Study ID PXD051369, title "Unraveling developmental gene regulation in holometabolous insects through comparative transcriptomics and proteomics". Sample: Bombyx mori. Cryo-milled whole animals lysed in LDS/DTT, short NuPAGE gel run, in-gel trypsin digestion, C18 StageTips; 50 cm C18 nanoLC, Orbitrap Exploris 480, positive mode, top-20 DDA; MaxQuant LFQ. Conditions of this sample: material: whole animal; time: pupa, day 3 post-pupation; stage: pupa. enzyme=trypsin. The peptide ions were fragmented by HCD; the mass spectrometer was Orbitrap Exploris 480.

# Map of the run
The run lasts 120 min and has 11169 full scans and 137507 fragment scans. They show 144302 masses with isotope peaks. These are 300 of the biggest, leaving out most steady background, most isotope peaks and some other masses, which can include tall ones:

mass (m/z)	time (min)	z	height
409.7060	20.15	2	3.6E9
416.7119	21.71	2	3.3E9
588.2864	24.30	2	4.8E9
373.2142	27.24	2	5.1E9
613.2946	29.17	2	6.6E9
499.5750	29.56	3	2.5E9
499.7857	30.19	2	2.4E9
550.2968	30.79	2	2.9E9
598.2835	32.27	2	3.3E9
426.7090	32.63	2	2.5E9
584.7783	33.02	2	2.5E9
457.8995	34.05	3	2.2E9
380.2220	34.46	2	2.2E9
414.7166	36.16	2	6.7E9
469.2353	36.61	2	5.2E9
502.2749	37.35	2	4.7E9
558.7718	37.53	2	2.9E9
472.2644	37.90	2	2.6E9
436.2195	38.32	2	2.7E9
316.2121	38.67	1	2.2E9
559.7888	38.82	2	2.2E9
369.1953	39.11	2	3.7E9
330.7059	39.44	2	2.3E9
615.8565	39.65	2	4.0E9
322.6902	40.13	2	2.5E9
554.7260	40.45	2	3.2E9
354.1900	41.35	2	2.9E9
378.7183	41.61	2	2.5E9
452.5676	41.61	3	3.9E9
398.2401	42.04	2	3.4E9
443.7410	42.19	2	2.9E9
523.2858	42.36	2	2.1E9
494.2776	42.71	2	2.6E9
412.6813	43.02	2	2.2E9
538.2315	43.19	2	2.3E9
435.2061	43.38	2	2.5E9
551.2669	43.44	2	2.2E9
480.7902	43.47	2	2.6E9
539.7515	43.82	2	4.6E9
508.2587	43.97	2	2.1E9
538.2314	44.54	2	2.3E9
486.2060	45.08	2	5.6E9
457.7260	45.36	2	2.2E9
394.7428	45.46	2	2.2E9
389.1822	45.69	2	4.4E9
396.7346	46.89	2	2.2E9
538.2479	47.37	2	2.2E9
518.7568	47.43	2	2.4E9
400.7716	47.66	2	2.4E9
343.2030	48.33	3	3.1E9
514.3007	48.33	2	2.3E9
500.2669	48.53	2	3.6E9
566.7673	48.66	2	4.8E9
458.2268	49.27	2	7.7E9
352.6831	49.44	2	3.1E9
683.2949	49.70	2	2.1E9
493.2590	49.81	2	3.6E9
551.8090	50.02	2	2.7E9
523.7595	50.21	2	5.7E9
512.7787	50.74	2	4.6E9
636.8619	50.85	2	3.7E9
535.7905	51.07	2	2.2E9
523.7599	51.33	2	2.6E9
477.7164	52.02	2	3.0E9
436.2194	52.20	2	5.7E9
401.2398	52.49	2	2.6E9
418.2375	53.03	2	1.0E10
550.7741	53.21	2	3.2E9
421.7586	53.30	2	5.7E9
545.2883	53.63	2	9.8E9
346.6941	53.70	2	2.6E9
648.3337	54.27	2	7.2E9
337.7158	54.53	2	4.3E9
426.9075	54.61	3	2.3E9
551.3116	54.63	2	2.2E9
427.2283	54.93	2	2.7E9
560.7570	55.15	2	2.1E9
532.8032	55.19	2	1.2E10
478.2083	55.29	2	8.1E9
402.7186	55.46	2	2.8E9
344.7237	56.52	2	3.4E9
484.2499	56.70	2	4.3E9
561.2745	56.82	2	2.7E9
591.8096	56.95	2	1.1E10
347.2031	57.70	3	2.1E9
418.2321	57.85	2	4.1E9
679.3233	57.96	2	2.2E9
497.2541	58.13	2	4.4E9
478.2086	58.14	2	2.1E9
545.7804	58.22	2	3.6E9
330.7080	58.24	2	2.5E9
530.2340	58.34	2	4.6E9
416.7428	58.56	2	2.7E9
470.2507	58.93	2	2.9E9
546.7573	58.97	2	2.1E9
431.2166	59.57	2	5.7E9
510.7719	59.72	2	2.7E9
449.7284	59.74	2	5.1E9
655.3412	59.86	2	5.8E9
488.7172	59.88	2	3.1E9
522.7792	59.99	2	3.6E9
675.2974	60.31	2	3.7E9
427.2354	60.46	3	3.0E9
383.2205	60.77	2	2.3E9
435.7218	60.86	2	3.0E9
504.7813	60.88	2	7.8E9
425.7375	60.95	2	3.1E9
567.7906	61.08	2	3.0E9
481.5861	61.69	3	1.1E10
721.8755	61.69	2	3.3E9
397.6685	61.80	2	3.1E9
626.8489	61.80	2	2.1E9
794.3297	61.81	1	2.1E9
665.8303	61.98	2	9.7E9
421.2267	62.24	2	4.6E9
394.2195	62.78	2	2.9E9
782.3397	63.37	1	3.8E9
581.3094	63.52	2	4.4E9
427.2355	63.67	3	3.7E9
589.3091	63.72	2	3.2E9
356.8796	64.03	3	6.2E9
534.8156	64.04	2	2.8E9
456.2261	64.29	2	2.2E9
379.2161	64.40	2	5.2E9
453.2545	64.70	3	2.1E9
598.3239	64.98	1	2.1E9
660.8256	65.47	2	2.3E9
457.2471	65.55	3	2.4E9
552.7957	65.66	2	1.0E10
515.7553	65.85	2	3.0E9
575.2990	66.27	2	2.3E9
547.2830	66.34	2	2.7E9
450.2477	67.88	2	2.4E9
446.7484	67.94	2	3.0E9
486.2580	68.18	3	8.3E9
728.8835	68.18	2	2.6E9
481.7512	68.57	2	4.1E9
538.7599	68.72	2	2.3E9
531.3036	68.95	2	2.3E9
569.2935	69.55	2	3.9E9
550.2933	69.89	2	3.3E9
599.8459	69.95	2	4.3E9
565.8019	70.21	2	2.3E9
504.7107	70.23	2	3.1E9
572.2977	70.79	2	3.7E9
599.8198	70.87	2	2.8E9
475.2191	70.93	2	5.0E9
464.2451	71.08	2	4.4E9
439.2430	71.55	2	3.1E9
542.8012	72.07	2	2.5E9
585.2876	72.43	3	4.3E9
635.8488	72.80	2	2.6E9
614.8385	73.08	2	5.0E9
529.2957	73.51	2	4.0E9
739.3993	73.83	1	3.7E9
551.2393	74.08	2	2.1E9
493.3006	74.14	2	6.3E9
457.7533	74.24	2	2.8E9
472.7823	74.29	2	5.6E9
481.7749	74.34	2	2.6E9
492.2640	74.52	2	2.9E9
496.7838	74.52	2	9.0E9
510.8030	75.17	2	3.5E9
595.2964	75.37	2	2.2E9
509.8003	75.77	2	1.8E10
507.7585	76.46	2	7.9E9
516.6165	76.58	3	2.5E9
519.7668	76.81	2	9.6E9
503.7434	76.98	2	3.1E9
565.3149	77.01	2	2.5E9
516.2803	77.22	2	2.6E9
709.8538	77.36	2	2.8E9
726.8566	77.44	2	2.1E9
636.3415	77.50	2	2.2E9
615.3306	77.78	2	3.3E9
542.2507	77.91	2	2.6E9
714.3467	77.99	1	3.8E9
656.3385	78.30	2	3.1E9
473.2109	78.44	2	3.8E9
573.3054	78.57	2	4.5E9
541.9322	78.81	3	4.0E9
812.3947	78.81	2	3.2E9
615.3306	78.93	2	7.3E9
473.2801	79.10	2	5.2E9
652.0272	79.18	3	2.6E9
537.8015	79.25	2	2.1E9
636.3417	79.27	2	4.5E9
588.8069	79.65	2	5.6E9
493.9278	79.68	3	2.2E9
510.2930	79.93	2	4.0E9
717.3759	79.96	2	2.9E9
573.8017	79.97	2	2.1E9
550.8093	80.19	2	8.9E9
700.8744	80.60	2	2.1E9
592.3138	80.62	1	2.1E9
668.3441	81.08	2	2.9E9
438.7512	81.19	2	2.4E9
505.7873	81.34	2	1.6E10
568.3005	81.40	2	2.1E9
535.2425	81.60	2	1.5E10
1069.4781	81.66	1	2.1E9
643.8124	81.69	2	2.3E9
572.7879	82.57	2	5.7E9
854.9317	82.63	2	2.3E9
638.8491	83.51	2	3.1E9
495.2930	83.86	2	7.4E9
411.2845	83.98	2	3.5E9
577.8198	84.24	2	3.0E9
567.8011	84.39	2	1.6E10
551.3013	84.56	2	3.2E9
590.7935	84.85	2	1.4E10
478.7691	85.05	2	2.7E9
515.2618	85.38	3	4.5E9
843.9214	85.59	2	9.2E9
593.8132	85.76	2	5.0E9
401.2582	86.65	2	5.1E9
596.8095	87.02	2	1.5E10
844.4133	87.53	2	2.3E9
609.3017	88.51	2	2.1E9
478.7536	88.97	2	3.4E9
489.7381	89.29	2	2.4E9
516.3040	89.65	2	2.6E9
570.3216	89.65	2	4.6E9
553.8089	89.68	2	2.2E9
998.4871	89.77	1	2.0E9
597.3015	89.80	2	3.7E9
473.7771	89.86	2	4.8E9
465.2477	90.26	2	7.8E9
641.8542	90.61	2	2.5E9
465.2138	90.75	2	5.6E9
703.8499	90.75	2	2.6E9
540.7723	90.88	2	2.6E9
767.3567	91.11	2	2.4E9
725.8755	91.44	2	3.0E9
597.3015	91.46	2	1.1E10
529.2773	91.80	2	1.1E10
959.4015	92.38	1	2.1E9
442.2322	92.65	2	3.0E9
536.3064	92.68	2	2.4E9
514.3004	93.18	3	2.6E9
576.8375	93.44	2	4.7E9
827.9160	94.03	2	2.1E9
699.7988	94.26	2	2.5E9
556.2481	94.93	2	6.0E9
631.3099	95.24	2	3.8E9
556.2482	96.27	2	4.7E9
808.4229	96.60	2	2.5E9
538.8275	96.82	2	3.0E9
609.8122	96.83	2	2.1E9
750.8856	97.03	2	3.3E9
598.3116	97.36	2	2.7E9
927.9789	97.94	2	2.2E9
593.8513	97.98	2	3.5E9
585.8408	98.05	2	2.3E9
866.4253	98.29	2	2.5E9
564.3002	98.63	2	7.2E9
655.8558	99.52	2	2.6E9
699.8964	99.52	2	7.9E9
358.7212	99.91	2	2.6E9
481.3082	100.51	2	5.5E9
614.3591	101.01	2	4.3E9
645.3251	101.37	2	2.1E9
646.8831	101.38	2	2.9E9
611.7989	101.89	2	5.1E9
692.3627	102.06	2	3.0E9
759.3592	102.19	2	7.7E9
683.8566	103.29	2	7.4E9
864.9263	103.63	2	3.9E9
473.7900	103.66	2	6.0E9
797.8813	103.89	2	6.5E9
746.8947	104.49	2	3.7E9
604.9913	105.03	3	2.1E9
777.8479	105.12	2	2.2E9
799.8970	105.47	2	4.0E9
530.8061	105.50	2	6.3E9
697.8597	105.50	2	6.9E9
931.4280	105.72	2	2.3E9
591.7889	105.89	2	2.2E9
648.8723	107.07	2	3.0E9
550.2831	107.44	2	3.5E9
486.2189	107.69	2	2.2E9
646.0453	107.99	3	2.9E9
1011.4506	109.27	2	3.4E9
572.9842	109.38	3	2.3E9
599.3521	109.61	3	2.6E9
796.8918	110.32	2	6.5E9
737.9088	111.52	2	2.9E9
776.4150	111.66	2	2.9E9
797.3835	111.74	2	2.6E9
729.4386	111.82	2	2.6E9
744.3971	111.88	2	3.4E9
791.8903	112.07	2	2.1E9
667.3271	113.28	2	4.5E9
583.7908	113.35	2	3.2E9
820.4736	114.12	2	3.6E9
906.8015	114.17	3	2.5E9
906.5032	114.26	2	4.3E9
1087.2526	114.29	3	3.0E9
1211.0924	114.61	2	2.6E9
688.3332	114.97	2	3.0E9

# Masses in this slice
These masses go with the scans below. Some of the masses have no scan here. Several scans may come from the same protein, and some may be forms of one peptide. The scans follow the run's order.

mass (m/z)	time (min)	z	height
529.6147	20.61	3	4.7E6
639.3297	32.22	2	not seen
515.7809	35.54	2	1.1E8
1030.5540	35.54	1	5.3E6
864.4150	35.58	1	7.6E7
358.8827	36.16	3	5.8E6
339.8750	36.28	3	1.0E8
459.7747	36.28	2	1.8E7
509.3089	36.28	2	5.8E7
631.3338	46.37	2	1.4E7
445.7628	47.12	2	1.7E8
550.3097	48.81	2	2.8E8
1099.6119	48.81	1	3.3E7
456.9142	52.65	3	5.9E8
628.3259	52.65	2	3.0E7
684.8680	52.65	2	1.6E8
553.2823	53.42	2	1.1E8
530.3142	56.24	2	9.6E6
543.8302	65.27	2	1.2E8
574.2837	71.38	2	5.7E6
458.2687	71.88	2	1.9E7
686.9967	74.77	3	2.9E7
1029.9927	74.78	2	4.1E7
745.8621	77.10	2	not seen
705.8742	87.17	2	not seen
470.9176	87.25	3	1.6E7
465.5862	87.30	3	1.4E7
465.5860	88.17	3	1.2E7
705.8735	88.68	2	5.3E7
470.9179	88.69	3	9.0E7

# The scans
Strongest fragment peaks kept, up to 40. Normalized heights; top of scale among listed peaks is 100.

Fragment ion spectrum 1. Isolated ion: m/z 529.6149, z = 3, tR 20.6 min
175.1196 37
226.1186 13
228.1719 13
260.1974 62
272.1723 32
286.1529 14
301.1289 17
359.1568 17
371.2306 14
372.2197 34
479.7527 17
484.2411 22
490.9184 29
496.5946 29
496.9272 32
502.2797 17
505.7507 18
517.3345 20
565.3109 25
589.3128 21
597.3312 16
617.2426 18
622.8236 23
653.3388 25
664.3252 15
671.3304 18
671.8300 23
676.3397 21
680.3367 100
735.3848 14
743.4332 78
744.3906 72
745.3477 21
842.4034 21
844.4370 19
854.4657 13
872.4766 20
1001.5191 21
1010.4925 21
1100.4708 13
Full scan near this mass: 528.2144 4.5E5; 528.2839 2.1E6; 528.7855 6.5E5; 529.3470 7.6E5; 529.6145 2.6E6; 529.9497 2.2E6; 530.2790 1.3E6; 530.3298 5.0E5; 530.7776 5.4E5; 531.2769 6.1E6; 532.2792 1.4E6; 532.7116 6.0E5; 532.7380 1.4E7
Labelled peaks: none
First choice: unidentified

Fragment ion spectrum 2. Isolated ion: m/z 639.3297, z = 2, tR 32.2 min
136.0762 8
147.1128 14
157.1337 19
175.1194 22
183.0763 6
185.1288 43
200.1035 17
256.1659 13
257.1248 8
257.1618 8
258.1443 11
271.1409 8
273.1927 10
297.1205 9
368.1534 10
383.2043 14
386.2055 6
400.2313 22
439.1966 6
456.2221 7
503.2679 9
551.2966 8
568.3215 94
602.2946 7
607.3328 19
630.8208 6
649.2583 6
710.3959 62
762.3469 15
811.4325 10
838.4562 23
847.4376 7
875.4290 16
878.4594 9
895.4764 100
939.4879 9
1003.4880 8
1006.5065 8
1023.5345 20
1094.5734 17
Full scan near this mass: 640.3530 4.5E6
Labelled peaks:
mz,ion
607.33,precursor-CH4SO++
875.43,b7
762.35,b6
147.11,y1
258.14,y2-NH3
811.43,b7-CH4SO
939.49,b8-CH4SO
1003.49,b8
257.16,y2-H2O
456.22,b4-CH4SO
847.44,a7
386.21,y3-NH3
630.82,precursor-NH3++
649.26,b5
First choice: RTM(ox)DELIQQK [fairly high]
Source protein: Uncharacterized protein (A0A8R2R4S7)
Apparently also in the isolation window: LAAQGQAAPAPQR (2+), giving y1 175.12, b2 185.13, b3 256.17, y3 400.23, y5 568.32, y7 710.40, y8 838.46, y9 895.48, y10 1023.53, y11 1094.57

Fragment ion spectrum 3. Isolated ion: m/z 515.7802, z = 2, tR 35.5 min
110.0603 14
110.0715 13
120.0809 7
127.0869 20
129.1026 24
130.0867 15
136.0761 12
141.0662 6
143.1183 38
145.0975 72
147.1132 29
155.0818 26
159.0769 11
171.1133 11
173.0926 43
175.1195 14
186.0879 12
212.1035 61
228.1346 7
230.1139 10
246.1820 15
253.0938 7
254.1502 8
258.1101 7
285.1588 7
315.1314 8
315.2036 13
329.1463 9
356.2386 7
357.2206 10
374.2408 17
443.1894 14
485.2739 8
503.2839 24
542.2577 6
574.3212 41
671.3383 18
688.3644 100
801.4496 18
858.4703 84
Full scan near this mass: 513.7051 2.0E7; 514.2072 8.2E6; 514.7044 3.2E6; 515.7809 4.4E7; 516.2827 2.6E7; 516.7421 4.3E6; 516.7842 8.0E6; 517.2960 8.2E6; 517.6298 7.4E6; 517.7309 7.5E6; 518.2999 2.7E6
Labelled peaks:
mz,ion
688.36,y6
858.47,y8
145.10,a2
212.10,b3-H2O
173.09,b2
574.32,y5
143.12,GL-CO internal
147.11,y1
155.08,b2-H2O
503.28,y4
129.10,y1-H2O
801.45,y7
671.34,y6-NH3
374.24,y3
130.09,y1-NH3
246.18,y2
443.19,NAEQ internal
186.09,NA internal
159.08,TG internal
171.11,GL internal
230.11,b3
329.15,AEQ internal
485.27,y4-H2O
315.13,NAE internal
258.11,EQ internal
285.16,GLN internal
228.13,LN internal
141.07,TG-H2O internal
First choice: ATGLNAEQVK [high]
Source protein: Uncharacterized protein (A0A8R2R4S7)

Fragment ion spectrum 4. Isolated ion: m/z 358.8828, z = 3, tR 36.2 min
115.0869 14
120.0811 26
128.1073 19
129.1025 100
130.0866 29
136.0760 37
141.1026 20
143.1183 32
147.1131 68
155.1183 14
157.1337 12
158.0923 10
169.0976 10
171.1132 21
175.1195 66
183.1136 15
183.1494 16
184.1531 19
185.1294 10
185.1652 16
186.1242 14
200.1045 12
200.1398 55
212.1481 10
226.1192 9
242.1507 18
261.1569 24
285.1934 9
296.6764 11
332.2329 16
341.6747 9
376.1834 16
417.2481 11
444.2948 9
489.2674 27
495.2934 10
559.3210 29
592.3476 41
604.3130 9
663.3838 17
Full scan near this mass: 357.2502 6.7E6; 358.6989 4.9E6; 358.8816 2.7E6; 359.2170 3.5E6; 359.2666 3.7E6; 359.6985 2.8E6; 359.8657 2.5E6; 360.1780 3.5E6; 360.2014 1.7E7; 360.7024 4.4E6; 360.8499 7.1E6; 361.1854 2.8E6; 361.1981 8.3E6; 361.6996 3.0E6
Labelled peaks:
mz,ion
129.10,y1-H2O
147.11,y1
592.35,y4
136.08,imm(Y)
143.12,a2
130.09,y1-NH3
171.11,b2
242.15,b3
663.38,y5
332.23,y2
200.10,AAG internal
296.68,y4++
417.25,y7++
495.29,y3
First choice: VAAGLAPYK(cam)K [fairly high]
Source protein: Catalase (CAT, Q68AP5)

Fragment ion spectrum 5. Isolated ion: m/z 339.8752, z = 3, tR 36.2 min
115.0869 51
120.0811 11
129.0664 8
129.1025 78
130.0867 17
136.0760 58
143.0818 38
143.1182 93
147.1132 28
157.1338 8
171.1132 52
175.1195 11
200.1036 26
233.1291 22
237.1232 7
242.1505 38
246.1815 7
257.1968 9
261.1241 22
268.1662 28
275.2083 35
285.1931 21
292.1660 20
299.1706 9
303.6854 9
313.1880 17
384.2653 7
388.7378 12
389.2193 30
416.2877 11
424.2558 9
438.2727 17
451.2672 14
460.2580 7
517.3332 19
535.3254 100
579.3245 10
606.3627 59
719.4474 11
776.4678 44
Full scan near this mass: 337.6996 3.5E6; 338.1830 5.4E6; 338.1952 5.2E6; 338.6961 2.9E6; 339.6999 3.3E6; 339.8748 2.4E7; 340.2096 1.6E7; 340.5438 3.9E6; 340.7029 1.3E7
Against scan 4, this peptide measures about 57.02 Da lighter. Recurring here: scan 4's b2, b3 and y1. Shifted by that mass, divided by the ion's charge: scan 4's y2 to 275.21, y3 to 438.27, y4 to 535.33, y4++ to 268.17, y5 to 606.36.
Labelled peaks:
mz,ion
535.33,y4
143.12,a2
129.10,y1-H2O
606.36,y5
136.08,imm(Y)
171.11,b2
115.09,AA-CO internal
776.47,y7
242.15,b3
143.08,AA internal
275.21,y2
389.22,PYK internal
268.17,y4++
147.11,y1
200.10,AAG internal
233.13,PY-CO internal
261.12,PY internal
292.17,YK internal
438.27,y3
313.19,AAGL internal
130.09,y1-NH3
388.74,y7++
719.45,y6
299.17,b4
424.26,y8++
303.69,y5++
257.20,y2-H2O
129.07,AG internal
460.26,APYK internal
First choice: VAAGLAPYKK [high]
Source protein: Catalase (CAT, Q68AP5)

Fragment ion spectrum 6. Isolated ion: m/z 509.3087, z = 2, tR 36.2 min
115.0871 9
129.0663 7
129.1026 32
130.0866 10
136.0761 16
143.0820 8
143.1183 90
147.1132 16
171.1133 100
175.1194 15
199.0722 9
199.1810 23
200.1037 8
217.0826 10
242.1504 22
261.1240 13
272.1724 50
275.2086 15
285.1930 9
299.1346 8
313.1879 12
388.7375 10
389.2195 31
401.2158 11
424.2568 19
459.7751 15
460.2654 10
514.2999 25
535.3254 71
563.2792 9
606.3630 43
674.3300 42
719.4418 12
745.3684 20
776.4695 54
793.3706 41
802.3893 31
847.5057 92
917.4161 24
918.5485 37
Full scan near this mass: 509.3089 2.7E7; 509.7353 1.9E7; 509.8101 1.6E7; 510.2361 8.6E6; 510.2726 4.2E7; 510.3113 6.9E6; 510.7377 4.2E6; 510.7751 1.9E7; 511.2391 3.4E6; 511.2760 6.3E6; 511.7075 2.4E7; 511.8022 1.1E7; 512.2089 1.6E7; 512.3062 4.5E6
The same neutral mass as scan 5, in a different charge state and at about the same time. Shared peaks include scan 5's y1, y2, y4, y5, y6, y7, y7++ and y8++.
Labelled peaks:
mz,ion
171.11,b2
847.51,y8
143.12,a2
535.33,y4
776.47,y7
606.36,y5
918.55,y9
129.10,y1-H2O
389.22,PYK internal
242.15,b3
424.26,y8++
136.08,imm(Y)
147.11,y1
459.78,y9++
275.21,y2
261.12,PY internal
719.44,y6
313.19,AAGL internal
130.09,y1-NH3
388.74,y7++
115.09,AA-CO internal
143.08,AA internal
200.10,AAG internal
129.07,AG internal
First choice: VAAGLAPYKK [high]
Source protein: Catalase (CAT, Q68AP5)

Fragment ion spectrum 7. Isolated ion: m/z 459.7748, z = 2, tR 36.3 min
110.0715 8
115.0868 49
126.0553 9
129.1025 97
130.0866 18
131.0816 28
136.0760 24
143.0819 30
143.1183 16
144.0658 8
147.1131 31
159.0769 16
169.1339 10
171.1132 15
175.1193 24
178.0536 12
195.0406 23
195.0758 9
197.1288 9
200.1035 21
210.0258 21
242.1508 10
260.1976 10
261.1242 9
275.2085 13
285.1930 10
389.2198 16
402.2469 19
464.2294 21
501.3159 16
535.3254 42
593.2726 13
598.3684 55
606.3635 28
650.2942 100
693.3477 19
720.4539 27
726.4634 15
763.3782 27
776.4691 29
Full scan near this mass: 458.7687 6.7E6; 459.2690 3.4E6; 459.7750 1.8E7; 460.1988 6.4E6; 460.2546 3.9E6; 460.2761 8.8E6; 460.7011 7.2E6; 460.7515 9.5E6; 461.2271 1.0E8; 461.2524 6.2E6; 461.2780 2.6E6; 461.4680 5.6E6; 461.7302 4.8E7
Compared with scan 6, this peptide measures about 99.07 Da lighter. The two peak together, so the shorter may have broken off the longer in the ion source. Shared peaks include scan 6's y1, y2, y4, y5 and y7. Moved by the same mass: that scan's b3 to 143.08 (b2 here).
Labelled peaks:
mz,ion
129.10,y1-H2O
115.09,a2
535.33,y4
147.11,y1
143.08,b2
776.47,y7
606.36,y5
136.08,imm(Y)
200.10,b3
130.09,y1-NH3
389.22,PYK internal
275.21,y2
242.15,AGL internal
First choice: AAGLAPYKK [high]
Source protein: Catalase (CAT, Q68AP5)

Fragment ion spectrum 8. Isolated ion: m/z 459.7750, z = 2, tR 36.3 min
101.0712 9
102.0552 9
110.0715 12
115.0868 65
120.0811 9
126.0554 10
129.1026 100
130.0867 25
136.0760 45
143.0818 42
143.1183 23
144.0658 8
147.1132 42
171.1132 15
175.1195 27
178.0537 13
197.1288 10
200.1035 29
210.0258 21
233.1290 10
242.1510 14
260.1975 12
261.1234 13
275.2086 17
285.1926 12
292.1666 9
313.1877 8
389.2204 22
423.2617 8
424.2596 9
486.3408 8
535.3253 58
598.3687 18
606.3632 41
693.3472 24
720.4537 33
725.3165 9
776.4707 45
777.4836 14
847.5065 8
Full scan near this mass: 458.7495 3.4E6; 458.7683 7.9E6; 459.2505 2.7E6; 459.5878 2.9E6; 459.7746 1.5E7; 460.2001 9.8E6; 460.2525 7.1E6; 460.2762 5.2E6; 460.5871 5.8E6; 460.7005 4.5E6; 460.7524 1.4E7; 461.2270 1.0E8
Same precursor as scan 7 and at about the same time. Recurring here: that scan's b2, b3, y1, y2, y4, y5 and y7.
Labelled peaks:
mz,ion
129.10,y1-H2O
115.09,a2
535.33,y4
136.08,imm(Y)
776.47,y7
143.08,b2
147.11,y1
606.36,y5
200.10,b3
130.09,y1-NH3
143.12,GL-CO internal
389.22,PYK internal
275.21,y2
171.11,GL internal
242.15,AGL internal
261.12,PY internal
285.19,a4
233.13,PY-CO internal
424.26,y8++
292.17,YK internal
313.19,b4
847.51,y8
First choice: AAGLAPYKK [high]
Source protein: Catalase (CAT, Q68AP5)

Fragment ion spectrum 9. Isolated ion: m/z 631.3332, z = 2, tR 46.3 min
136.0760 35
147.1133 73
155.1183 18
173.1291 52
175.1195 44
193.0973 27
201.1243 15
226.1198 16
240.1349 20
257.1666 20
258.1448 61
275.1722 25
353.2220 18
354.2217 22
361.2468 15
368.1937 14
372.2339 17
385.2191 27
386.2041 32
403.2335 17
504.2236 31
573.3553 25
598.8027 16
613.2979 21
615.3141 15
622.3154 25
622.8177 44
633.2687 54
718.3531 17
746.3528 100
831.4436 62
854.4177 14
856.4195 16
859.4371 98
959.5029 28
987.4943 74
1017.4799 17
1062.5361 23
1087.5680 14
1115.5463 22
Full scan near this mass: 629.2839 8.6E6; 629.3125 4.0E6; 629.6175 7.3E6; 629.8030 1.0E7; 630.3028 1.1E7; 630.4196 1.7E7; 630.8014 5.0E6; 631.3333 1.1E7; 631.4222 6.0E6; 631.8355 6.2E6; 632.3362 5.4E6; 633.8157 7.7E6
Against scan 2, the neutral mass is about 15.99 Da lighter. The peaks in common include that scan's y1. Shifted by that mass: scan 2's b5 to 633.27, b6 to 746.35, b7 to 859.44, b8 to 987.49.
Labelled peaks:
mz,ion
746.35,b6
859.44,b7
987.49,b8
147.11,y1
831.44,a7
258.14,y2-NH3
633.27,b5
622.82,precursor-NH3++
386.20,y3-NH3
504.22,b4
959.50,a8
385.22,y3-H2O
275.17,y2
1115.55,b9
718.35,a6
403.23,y3
First choice: RTMDELIQQK [high]
Source protein: Uncharacterized protein (A0A8R2R4S7)

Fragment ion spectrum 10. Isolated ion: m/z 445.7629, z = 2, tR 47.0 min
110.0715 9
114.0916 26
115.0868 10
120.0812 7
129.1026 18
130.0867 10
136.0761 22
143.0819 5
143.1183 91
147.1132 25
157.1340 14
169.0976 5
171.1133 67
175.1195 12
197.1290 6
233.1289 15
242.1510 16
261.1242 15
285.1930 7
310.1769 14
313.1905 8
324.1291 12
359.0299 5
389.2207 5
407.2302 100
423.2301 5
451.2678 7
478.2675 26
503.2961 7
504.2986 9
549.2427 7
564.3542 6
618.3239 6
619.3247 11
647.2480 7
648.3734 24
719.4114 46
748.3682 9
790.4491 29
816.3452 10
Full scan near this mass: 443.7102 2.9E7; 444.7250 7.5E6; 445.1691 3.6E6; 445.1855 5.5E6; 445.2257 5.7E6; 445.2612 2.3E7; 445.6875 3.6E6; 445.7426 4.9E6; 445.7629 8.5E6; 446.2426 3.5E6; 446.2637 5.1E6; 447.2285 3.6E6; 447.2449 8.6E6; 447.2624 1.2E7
Labelled peaks:
mz,ion
407.23,y3
143.12,a2
171.11,b2
719.41,y7
790.45,y8
478.27,y4
147.11,y1
648.37,y6
136.08,imm(Y)
129.10,y1-H2O
242.15,b3
261.12,PY internal
233.13,PY-CO internal
310.18,y2
115.09,AA-CO internal
130.09,y1-NH3
313.19,AAGL internal
389.22,y3-H2O
143.08,AA internal
169.10,AP internal
First choice: VAAGLAPYK selected as M+1 [high]
Source protein: Catalase (CAT, Q68AP5)

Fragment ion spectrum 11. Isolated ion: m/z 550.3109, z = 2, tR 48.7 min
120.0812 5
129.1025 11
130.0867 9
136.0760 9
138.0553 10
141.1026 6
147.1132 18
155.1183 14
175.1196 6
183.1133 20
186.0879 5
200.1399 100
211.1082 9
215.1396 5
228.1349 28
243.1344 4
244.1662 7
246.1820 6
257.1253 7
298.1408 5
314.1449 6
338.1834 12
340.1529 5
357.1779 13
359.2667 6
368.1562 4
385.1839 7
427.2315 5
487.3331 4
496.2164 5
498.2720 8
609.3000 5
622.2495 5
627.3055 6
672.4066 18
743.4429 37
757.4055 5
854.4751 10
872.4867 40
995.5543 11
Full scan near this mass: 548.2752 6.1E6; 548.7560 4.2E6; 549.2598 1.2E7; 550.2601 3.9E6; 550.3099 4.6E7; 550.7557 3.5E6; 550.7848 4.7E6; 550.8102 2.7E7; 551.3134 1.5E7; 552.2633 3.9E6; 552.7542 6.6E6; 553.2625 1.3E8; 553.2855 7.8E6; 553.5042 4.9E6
Labelled peaks:
mz,ion
200.14,a2
872.49,y8
743.44,y7
228.13,b2
147.11,y1
672.41,y6
357.18,b3
129.10,y1-H2O
854.48,y8-H2O
130.09,y1-NH3
211.11,b2-NH3
257.13,QQ internal
385.18,AGQQ internal
246.18,y2
359.27,y3
314.14,GQQ internal
215.14,LE-CO internal
186.09,GQ internal
340.15,b3-NH3
427.23,GQQL internal
243.13,LE internal
First choice: NLEAGQQLVK [high]
Source protein: Uncharacterized protein (A0A8R2R4S7)

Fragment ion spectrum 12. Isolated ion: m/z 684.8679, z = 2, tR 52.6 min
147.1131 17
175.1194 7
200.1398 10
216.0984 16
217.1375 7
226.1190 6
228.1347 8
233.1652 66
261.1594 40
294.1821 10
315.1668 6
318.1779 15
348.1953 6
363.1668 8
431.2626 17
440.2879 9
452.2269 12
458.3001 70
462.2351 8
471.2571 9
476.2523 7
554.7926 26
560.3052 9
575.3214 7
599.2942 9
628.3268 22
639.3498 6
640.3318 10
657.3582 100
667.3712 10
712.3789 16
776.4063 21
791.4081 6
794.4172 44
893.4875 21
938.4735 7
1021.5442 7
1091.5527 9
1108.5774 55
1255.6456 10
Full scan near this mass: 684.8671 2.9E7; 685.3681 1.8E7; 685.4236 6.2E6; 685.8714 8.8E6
Labelled peaks:
mz,ion
657.36,y6
233.17,a2
1108.58,b10
794.42,y7
261.16,b2
554.79,b10++
628.33,y11++
776.41,y7-H2O
893.49,y8
147.11,y1
431.26,y4
712.38,b6
216.10,SQ internal
318.18,y3
452.23,SQVH internal
1255.65,y11
200.14,QV-CO internal
640.33,y6-NH3
1091.55,b10-NH3
560.31,y5
462.24,FSQV internal
228.13,QV internal
363.17,FSQ internal
575.32,b5
938.47,b8
1021.54,y9
476.25,b4
315.17,SQV internal
348.20,b3
639.35,y6-H2O
First choice: IFSQVHPELGNK [high]
Source protein: Catalase (CAT, Q68AP5)

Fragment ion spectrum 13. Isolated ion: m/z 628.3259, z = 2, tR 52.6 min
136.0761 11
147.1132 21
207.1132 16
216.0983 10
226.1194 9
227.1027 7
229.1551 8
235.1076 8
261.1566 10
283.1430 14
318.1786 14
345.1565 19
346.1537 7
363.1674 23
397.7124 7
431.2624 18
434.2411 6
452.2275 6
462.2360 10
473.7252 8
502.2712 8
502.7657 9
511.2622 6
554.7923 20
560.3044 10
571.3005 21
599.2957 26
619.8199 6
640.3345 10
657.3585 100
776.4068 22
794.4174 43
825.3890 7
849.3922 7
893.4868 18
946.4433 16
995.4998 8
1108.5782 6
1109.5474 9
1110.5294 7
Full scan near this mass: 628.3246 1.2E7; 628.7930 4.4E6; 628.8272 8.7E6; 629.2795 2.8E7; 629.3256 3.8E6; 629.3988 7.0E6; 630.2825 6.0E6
Relative to scan 12, the neutral mass is about 113.08 Da lighter. The two peak together, so the shorter may have broken off the longer in the ion source. Recurring here: that scan's y1, y3, y4, y5, y6, y7 and y8. Moved by the same mass: scan 12's b3 to 235.11 (b2 here), b4 to 363.17 (b3 here), b5 to 462.24 (b4 here), b6 to 599.30 (b5 here), b8 to 825.39 (b7 here).
Labelled peaks:
mz,ion
657.36,y6
794.42,y7
599.30,b5
363.17,b3
776.41,y7-H2O
571.30,a5
147.11,y1
554.79,y10++
345.16,b3-H2O
893.49,y8
431.26,y4
207.11,a2
318.18,y3
462.24,b4
216.10,SQ internal
640.33,y6-NH3
560.30,y5
261.16,y2
502.77,y9-NH3++
1109.55,b10
235.11,b2
502.27,y9-H2O++
995.50,b9
397.71,y7++
227.10,PE internal
825.39,b7
1108.58,y10
619.82,precursor-NH3++
452.23,SQVH internal
434.24,a4
First choice: FSQVHPELGNK [high]
Source protein: Catalase (CAT, Q68AP5)

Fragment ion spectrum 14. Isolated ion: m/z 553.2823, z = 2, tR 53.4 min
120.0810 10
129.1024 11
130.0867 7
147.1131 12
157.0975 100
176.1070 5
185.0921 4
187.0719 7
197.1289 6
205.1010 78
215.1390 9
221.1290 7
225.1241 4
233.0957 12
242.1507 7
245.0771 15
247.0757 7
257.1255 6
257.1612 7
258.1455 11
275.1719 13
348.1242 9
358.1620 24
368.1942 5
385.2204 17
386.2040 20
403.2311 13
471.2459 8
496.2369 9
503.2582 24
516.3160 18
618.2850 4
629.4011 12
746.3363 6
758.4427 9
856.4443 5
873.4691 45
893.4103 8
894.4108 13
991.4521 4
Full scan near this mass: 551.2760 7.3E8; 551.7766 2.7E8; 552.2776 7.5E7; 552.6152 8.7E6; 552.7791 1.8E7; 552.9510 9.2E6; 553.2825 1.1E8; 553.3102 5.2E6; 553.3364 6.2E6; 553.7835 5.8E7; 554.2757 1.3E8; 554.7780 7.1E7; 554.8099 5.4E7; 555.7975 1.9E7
Against scan 9, the neutral mass is about 156.10 Da lighter. Recurring here: that scan's y1, y2 and y3. Moved by the same mass: that scan's b4 to 348.12 (b3 here).
Labelled peaks:
mz,ion
205.10,a2
873.47,y7
358.16,DEL internal
386.20,y3-NH3
516.32,y4
385.22,y3-H2O
245.08,DE internal
403.23,y3
275.17,y2
233.10,b2
147.11,y1
629.40,y5
129.10,y1-H2O
258.15,y2-NH3
758.44,y6
348.12,b3
471.25,DELI internal
242.15,IQ internal
130.09,y1-NH3
247.08,MD internal
257.16,y2-H2O
257.13,QQ internal
856.44,y7-NH3
First choice: TMDELIQQK [high]
Source protein: Uncharacterized protein (A0A8R2R4S7)

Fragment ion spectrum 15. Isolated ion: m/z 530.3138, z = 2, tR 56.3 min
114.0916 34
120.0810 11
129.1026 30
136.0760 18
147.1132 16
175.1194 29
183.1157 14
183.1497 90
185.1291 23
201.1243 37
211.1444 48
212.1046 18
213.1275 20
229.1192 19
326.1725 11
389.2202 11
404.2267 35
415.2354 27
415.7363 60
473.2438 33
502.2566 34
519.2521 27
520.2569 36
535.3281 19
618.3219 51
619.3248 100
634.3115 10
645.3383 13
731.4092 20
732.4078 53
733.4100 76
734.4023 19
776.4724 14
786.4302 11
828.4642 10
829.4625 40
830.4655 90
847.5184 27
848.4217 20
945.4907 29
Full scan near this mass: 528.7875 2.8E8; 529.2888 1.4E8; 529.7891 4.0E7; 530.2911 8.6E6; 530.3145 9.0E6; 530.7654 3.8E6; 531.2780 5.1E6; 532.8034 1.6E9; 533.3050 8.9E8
Labelled peaks:
mz,ion
830.47,y8-NH3
415.74,y8-NH3++
114.09,a1
129.10,y1-H2O
847.52,y8
185.13,a2
213.13,b2
535.33,y4
136.08,imm(Y)
147.11,y1
776.47,y7
389.22,PYK internal
First choice: (ac)-VAAGLAPYKK [very low]
Source protein: Catalase (CAT, Q68AP5), if the peptide is right

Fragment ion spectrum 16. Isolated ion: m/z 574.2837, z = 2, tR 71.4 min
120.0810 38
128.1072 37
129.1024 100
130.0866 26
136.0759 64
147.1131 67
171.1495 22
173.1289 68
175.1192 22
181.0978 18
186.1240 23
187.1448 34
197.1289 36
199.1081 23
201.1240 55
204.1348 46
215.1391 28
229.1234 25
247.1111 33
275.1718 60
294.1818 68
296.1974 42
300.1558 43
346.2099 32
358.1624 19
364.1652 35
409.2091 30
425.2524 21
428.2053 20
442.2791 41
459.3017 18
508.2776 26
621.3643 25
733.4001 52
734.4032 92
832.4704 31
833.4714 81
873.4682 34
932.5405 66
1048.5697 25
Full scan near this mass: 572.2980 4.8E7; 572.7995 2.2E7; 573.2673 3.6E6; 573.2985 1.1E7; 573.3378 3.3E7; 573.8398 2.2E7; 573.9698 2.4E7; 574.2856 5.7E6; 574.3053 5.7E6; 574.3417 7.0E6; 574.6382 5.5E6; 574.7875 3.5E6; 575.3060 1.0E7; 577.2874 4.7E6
Labelled peaks:
mz,ion
129.10,y1-H2O
147.11,y1
275.17,y2
873.47,y7
247.11,a2
130.09,y1-NH3
First choice: (ac)-TMDELIQQK [low]
Source protein: Uncharacterized protein (A0A8R2R4S7), if the peptide is right

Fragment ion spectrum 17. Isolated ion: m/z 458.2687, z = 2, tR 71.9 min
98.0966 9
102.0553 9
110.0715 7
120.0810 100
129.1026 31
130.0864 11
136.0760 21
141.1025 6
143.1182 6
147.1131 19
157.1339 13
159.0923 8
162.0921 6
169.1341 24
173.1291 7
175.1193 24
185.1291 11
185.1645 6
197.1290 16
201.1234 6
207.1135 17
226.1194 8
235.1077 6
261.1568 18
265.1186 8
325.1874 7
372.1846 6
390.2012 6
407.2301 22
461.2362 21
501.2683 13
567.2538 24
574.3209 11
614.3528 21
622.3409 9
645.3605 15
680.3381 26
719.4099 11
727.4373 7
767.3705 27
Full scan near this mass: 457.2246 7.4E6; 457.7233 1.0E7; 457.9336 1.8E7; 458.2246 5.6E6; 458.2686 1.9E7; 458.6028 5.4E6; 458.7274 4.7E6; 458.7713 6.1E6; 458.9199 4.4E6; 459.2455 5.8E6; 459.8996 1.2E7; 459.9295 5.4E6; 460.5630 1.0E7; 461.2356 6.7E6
Labelled peaks:
mz,ion
129.10,y1-H2O
169.13,a2
407.23,y3
136.08,imm(Y)
461.24,y4-NH3
147.11,y1
197.13,b2
719.41,y7
574.32,y5-NH3
130.09,y1-NH3
98.10,a1
325.19,b4
390.20,y3-NH3
First choice: (+26)-VAAGLAPYK [fairly high]
Source protein: Catalase (CAT, Q68AP5)

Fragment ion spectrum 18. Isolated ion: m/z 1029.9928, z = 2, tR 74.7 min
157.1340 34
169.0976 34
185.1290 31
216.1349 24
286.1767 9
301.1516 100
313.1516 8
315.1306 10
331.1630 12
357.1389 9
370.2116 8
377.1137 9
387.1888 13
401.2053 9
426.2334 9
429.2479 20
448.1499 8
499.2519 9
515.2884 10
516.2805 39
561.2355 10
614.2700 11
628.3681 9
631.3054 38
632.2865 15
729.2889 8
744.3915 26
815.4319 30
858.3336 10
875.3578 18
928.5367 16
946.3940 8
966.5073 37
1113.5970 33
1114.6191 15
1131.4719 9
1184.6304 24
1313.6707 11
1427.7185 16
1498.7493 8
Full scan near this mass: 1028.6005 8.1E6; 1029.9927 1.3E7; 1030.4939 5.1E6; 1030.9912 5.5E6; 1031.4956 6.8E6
Labelled peaks:
mz,ion
301.15,y3
516.28,y5
631.31,y6
169.10,PA internal
157.13,a2
1113.60,y11
185.13,b2
815.43,y8
744.39,y7
216.13,SK internal
1184.63,y12
429.25,y4
875.36,b8
1427.72,y14
387.19,ALDS internal
331.16,DSK internal
614.27,b6-H2O
1313.67,y13
858.33,b8-NH3
561.24,b5
315.13,ANE internal
377.11,TDC(cam) internal
1131.47,b11
286.18,b3
499.25,y5-NH3
401.21,b4
370.21,AGQL internal
448.15,TDC(cam)A internal
946.39,b9
1498.75,y15
313.15,DSK-H2O internal
729.29,b7-NH3
First choice: ALTDC(cam)ANEAGQLALDSKPAN [high]
Source protein: Uncharacterized protein (A0A8R2R4S7)

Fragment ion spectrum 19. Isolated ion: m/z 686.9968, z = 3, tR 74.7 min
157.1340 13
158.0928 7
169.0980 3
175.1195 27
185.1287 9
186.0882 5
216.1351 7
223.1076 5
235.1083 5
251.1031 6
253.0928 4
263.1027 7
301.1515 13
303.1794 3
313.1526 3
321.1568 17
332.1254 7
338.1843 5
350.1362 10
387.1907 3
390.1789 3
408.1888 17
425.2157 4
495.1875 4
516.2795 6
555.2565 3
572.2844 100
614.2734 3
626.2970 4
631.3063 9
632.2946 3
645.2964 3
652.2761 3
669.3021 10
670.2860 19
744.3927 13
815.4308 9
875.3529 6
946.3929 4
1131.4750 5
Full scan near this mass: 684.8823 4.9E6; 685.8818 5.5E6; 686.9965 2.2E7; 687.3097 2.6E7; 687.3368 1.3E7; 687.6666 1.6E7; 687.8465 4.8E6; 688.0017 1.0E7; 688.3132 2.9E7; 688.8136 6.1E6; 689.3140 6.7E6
The same neutral mass as scan 18, in a different charge state and at about the same time. The peaks in common include that scan's b8, b9, b11, y3, y5, y6, y7 and y8.
Labelled peaks:
mz,ion
301.15,y3
744.39,y7
157.13,a2
185.13,b2
815.43,y8
631.31,y6
875.35,b8
516.28,y5
186.09,y2-H2O
1131.48,b11
946.39,b9
614.27,y6-NH3
387.19,ALDS internal
First choice: ALTDC(cam)ANEAGQLALDSKPAN [fairly high]
Source protein: Uncharacterized protein (A0A8R2R4S7)

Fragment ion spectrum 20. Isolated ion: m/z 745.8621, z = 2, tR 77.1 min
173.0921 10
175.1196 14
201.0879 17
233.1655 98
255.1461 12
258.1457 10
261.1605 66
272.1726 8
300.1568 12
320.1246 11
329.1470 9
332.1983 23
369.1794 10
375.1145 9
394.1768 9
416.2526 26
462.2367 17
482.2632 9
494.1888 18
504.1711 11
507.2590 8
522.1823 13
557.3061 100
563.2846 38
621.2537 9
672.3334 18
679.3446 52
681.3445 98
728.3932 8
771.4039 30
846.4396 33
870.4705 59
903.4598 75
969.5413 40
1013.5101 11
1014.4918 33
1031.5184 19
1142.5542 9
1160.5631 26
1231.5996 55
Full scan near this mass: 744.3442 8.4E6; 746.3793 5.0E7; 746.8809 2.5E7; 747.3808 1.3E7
Labelled peaks:
mz,ion
557.31,y5
870.47,y8
969.54,y9
771.40,y7
672.33,y6
494.19,a5
175.12,y1
522.18,b5
255.15,y2-NH3
504.17,b5-H2O
320.12,DGF internal
375.11,b4
621.25,b6
272.17,y2
First choice: SDDGFVVVDPTSPR [high]
Source protein: UMA domain-containing protein (101740630, A0A8R1WI63)
Apparently also in the isolation window: FLAEQGPSVTWEK (2+), giving b2 261.16, b3 332.20, y3 462.24, y4 563.28, y7 846.44, y8 903.46, y9 1031.52, y10 1160.56, y11 1231.60

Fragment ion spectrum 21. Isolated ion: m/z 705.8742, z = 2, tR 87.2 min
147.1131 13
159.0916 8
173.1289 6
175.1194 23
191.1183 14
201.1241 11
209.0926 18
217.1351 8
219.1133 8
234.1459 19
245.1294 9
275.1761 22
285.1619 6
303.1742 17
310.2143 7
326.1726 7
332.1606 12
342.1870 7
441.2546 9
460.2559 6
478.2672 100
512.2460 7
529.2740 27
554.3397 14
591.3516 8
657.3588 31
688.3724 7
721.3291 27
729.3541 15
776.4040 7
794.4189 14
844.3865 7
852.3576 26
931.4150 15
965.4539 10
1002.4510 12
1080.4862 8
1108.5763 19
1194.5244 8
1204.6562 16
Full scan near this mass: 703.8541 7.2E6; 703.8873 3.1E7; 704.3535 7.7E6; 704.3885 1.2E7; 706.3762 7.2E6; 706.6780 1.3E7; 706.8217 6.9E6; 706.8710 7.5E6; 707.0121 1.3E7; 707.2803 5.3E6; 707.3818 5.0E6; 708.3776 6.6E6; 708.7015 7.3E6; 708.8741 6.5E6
Labelled peaks:
mz,ion
657.36,y6
275.18,a2
1108.58,y10
303.17,b2
794.42,y7
147.11,y1
776.40,y7-H2O
285.16,b2-H2O
First choice: (ac)-IFSQVHPELGNK [very low]
Source protein: Catalase (CAT, Q68AP5), if the peptide is right

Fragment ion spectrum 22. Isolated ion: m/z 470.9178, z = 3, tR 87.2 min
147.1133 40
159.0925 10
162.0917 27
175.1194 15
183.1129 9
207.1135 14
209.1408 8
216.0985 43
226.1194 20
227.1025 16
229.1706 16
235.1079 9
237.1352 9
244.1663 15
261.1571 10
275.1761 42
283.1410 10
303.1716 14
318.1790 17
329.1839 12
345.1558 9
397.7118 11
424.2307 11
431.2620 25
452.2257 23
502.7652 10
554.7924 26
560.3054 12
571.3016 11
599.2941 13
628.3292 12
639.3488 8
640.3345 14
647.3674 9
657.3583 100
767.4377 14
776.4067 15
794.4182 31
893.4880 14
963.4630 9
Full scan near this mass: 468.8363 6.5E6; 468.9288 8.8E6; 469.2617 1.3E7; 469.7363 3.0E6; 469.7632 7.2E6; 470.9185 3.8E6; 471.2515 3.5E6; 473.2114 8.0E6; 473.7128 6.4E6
Relative to scan 12, the neutral mass is about 42.01 Da heavier. Recurring here: scan 12's y1, y3, y4, y5, y6, y7, y8 and y11++. Moved by the same mass: scan 12's b2 to 303.17.
Labelled peaks:
mz,ion
657.36,y6
216.10,SQ internal
275.18,a2
147.11,y1
794.42,y7
554.79,y10++
431.26,y4
452.23,SQVH internal
318.18,y3
227.10,PE internal
776.41,y7-H2O
640.33,y6-NH3
893.49,y8
207.11,FS-CO internal
303.17,b2
329.18,y6++
628.33,y11++
560.31,y5
397.71,y7++
261.16,y2
502.77,y9-NH3++
237.14,VH internal
235.11,FS internal
963.46,b8-NH3
639.35,y6-H2O
209.14,VH-CO internal
First choice: (ac)-IFSQVHPELGNK [fairly high]
Source protein: Catalase (CAT, Q68AP5)

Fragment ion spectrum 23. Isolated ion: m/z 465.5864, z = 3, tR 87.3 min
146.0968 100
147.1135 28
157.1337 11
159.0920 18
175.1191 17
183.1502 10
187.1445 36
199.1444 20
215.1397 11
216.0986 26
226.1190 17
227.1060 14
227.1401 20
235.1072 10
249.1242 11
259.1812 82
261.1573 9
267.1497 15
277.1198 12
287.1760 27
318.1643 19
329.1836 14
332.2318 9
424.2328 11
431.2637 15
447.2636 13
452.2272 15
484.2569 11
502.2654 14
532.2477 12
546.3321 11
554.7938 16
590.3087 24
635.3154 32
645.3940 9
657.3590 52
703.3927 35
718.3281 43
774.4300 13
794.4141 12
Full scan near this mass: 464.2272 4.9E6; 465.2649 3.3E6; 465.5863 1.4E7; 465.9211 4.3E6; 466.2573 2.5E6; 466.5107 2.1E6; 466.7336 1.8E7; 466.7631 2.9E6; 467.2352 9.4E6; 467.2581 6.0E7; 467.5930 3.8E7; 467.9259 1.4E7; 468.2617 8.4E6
Relative to scan 12, this peptide measures about 26.02 Da heavier. The peaks in common include that scan's y1, y4, y6 and y7. Moved by the same mass: that scan's b2 to 287.18, b4 to 502.27.
Labelled peaks:
mz,ion
259.18,a2
657.36,y6
147.11,y1
287.18,b2
554.79,y10++
431.26,y4
452.23,SQVH internal
329.18,y6++
502.27,b4
794.41,y7
484.26,b4-H2O
261.16,y2
First choice: (+26)-IFSQVHPELGNK [fairly high]
Source protein: Catalase (CAT, Q68AP5)

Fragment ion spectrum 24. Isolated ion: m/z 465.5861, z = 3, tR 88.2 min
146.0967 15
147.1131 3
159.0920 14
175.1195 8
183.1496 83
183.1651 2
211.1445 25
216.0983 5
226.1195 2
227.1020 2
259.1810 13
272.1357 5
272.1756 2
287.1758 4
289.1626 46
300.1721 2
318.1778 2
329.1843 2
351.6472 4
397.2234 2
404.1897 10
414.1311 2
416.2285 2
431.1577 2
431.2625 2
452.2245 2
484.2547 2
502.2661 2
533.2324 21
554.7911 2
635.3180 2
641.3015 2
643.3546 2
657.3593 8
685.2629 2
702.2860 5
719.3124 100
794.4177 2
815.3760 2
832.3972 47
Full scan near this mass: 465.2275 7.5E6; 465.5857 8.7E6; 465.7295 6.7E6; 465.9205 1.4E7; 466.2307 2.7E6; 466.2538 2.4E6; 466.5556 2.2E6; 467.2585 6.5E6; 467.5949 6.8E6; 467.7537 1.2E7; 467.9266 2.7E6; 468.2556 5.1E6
Labelled peaks:
mz,ion
259.18,a2
657.36,y6
287.18,b2
147.11,y1
554.79,y10++
502.27,b4
431.26,y4
318.18,y3
794.42,y7
484.25,b4-H2O
329.18,y6++
First choice: (+26)-IFSQVHPELGNK [low]
Source protein: Catalase (CAT, Q68AP5), if the peptide is right

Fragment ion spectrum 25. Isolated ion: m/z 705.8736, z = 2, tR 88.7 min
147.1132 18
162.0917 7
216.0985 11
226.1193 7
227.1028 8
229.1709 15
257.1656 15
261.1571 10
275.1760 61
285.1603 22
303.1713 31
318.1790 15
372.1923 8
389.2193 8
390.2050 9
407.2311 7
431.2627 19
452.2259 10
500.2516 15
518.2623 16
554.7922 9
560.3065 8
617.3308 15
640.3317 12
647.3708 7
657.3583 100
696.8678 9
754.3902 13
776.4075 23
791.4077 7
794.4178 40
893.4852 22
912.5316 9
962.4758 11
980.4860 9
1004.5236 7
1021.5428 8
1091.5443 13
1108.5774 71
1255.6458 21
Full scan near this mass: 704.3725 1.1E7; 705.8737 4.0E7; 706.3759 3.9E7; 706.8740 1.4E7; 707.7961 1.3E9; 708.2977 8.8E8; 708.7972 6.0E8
Same neutral mass as scan 22, in a different charge state. Recurring here: that scan's y2, y3, y4, y5, y6, y7, y8 and y10++.
Labelled peaks:
mz,ion
657.36,y6
1108.58,y10
275.18,a2
794.42,y7
303.17,b2
776.41,y7-H2O
893.49,y8
285.16,b2-H2O
1255.65,y11
431.26,y4
147.11,y1
518.26,b4
617.33,b5
500.25,b4-H2O
318.18,y3
1091.54,y10-NH3
754.39,b6
640.33,y6-NH3
962.48,b8-H2O
216.10,SQ internal
261.16,y2
452.23,SQVH internal
696.87,precursor-H2O++
390.21,b3
980.49,b8
554.79,y10++
560.31,y5
227.10,PE internal
1021.54,y9
372.19,b3-H2O
1004.52,y9-NH3
First choice: (ac)-IFSQVHPELGNK [fairly high]
Source protein: Catalase (CAT, Q68AP5)

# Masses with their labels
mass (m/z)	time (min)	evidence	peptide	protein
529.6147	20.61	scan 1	unknown	-
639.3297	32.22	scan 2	RTM(ox)DELIQQK	Uncharacterized protein (A0A8R2R4S7)
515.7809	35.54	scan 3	ATGLNAEQVK	Uncharacterized protein (A0A8R2R4S7)
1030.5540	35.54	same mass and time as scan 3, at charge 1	ATGLNAEQVK	Uncharacterized protein (A0A8R2R4S7)
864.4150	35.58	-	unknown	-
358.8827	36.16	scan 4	VAAGLAPYK(cam)K	CAT
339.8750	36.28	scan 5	VAAGLAPYKK	CAT
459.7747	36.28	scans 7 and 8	AAGLAPYKK	CAT
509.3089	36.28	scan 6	VAAGLAPYKK	CAT
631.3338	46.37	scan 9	RTMDELIQQK	Uncharacterized protein (A0A8R2R4S7)
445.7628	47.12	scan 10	VAAGLAPYK selected as M+1	CAT
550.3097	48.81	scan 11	NLEAGQQLVK	Uncharacterized protein (A0A8R2R4S7)
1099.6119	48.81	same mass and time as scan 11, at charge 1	NLEAGQQLVK	Uncharacterized protein (A0A8R2R4S7)
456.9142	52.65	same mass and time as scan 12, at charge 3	IFSQVHPELGNK	CAT
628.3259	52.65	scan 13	FSQVHPELGNK	CAT
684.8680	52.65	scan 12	IFSQVHPELGNK	CAT
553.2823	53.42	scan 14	TMDELIQQK	Uncharacterized protein (A0A8R2R4S7)
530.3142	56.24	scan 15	(ac)-VAAGLAPYKK (only a guess)	CAT, if the peptide is right
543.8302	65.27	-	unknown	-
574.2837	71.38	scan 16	(ac)-TMDELIQQK (only a guess)	Uncharacterized protein (A0A8R2R4S7), if the peptide is right
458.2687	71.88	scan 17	(+26)-VAAGLAPYK	CAT
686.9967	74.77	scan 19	ALTDC(cam)ANEAGQLALDSKPAN	Uncharacterized protein (A0A8R2R4S7)
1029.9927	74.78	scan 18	ALTDC(cam)ANEAGQLALDSKPAN	Uncharacterized protein (A0A8R2R4S7)
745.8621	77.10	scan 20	SDDGFVVVDPTSPR	UMA domain-containing protein (A0A8R1WI63)
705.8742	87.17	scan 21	(ac)-IFSQVHPELGNK (only a guess)	CAT, if the peptide is right
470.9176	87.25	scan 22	(ac)-IFSQVHPELGNK	CAT
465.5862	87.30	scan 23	(+26)-IFSQVHPELGNK	CAT
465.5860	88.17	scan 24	(+26)-IFSQVHPELGNK (only a guess)	CAT, if the peptide is right
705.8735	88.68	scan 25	(ac)-IFSQVHPELGNK	CAT
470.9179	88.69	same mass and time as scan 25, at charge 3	(ac)-IFSQVHPELGNK	CAT

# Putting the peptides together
- Scans 2, 3, 9, 11, 14, 18 and 19: 5 peptides of Uncharacterized protein (A0A8R2R4S7). These scans cover residues 6-25 and 87-116 of its 116 residues. Scan 16 may belong here too.
- Scans 4, 5, 6, 7, 8, 10, 12, 13, 17, 22, 23 and 25: 5 peptides of Catalase (CAT, Q68AP5). These scans cover residues 481-502 of its 507 residues. Scans 15, 21 and 24 may belong here too.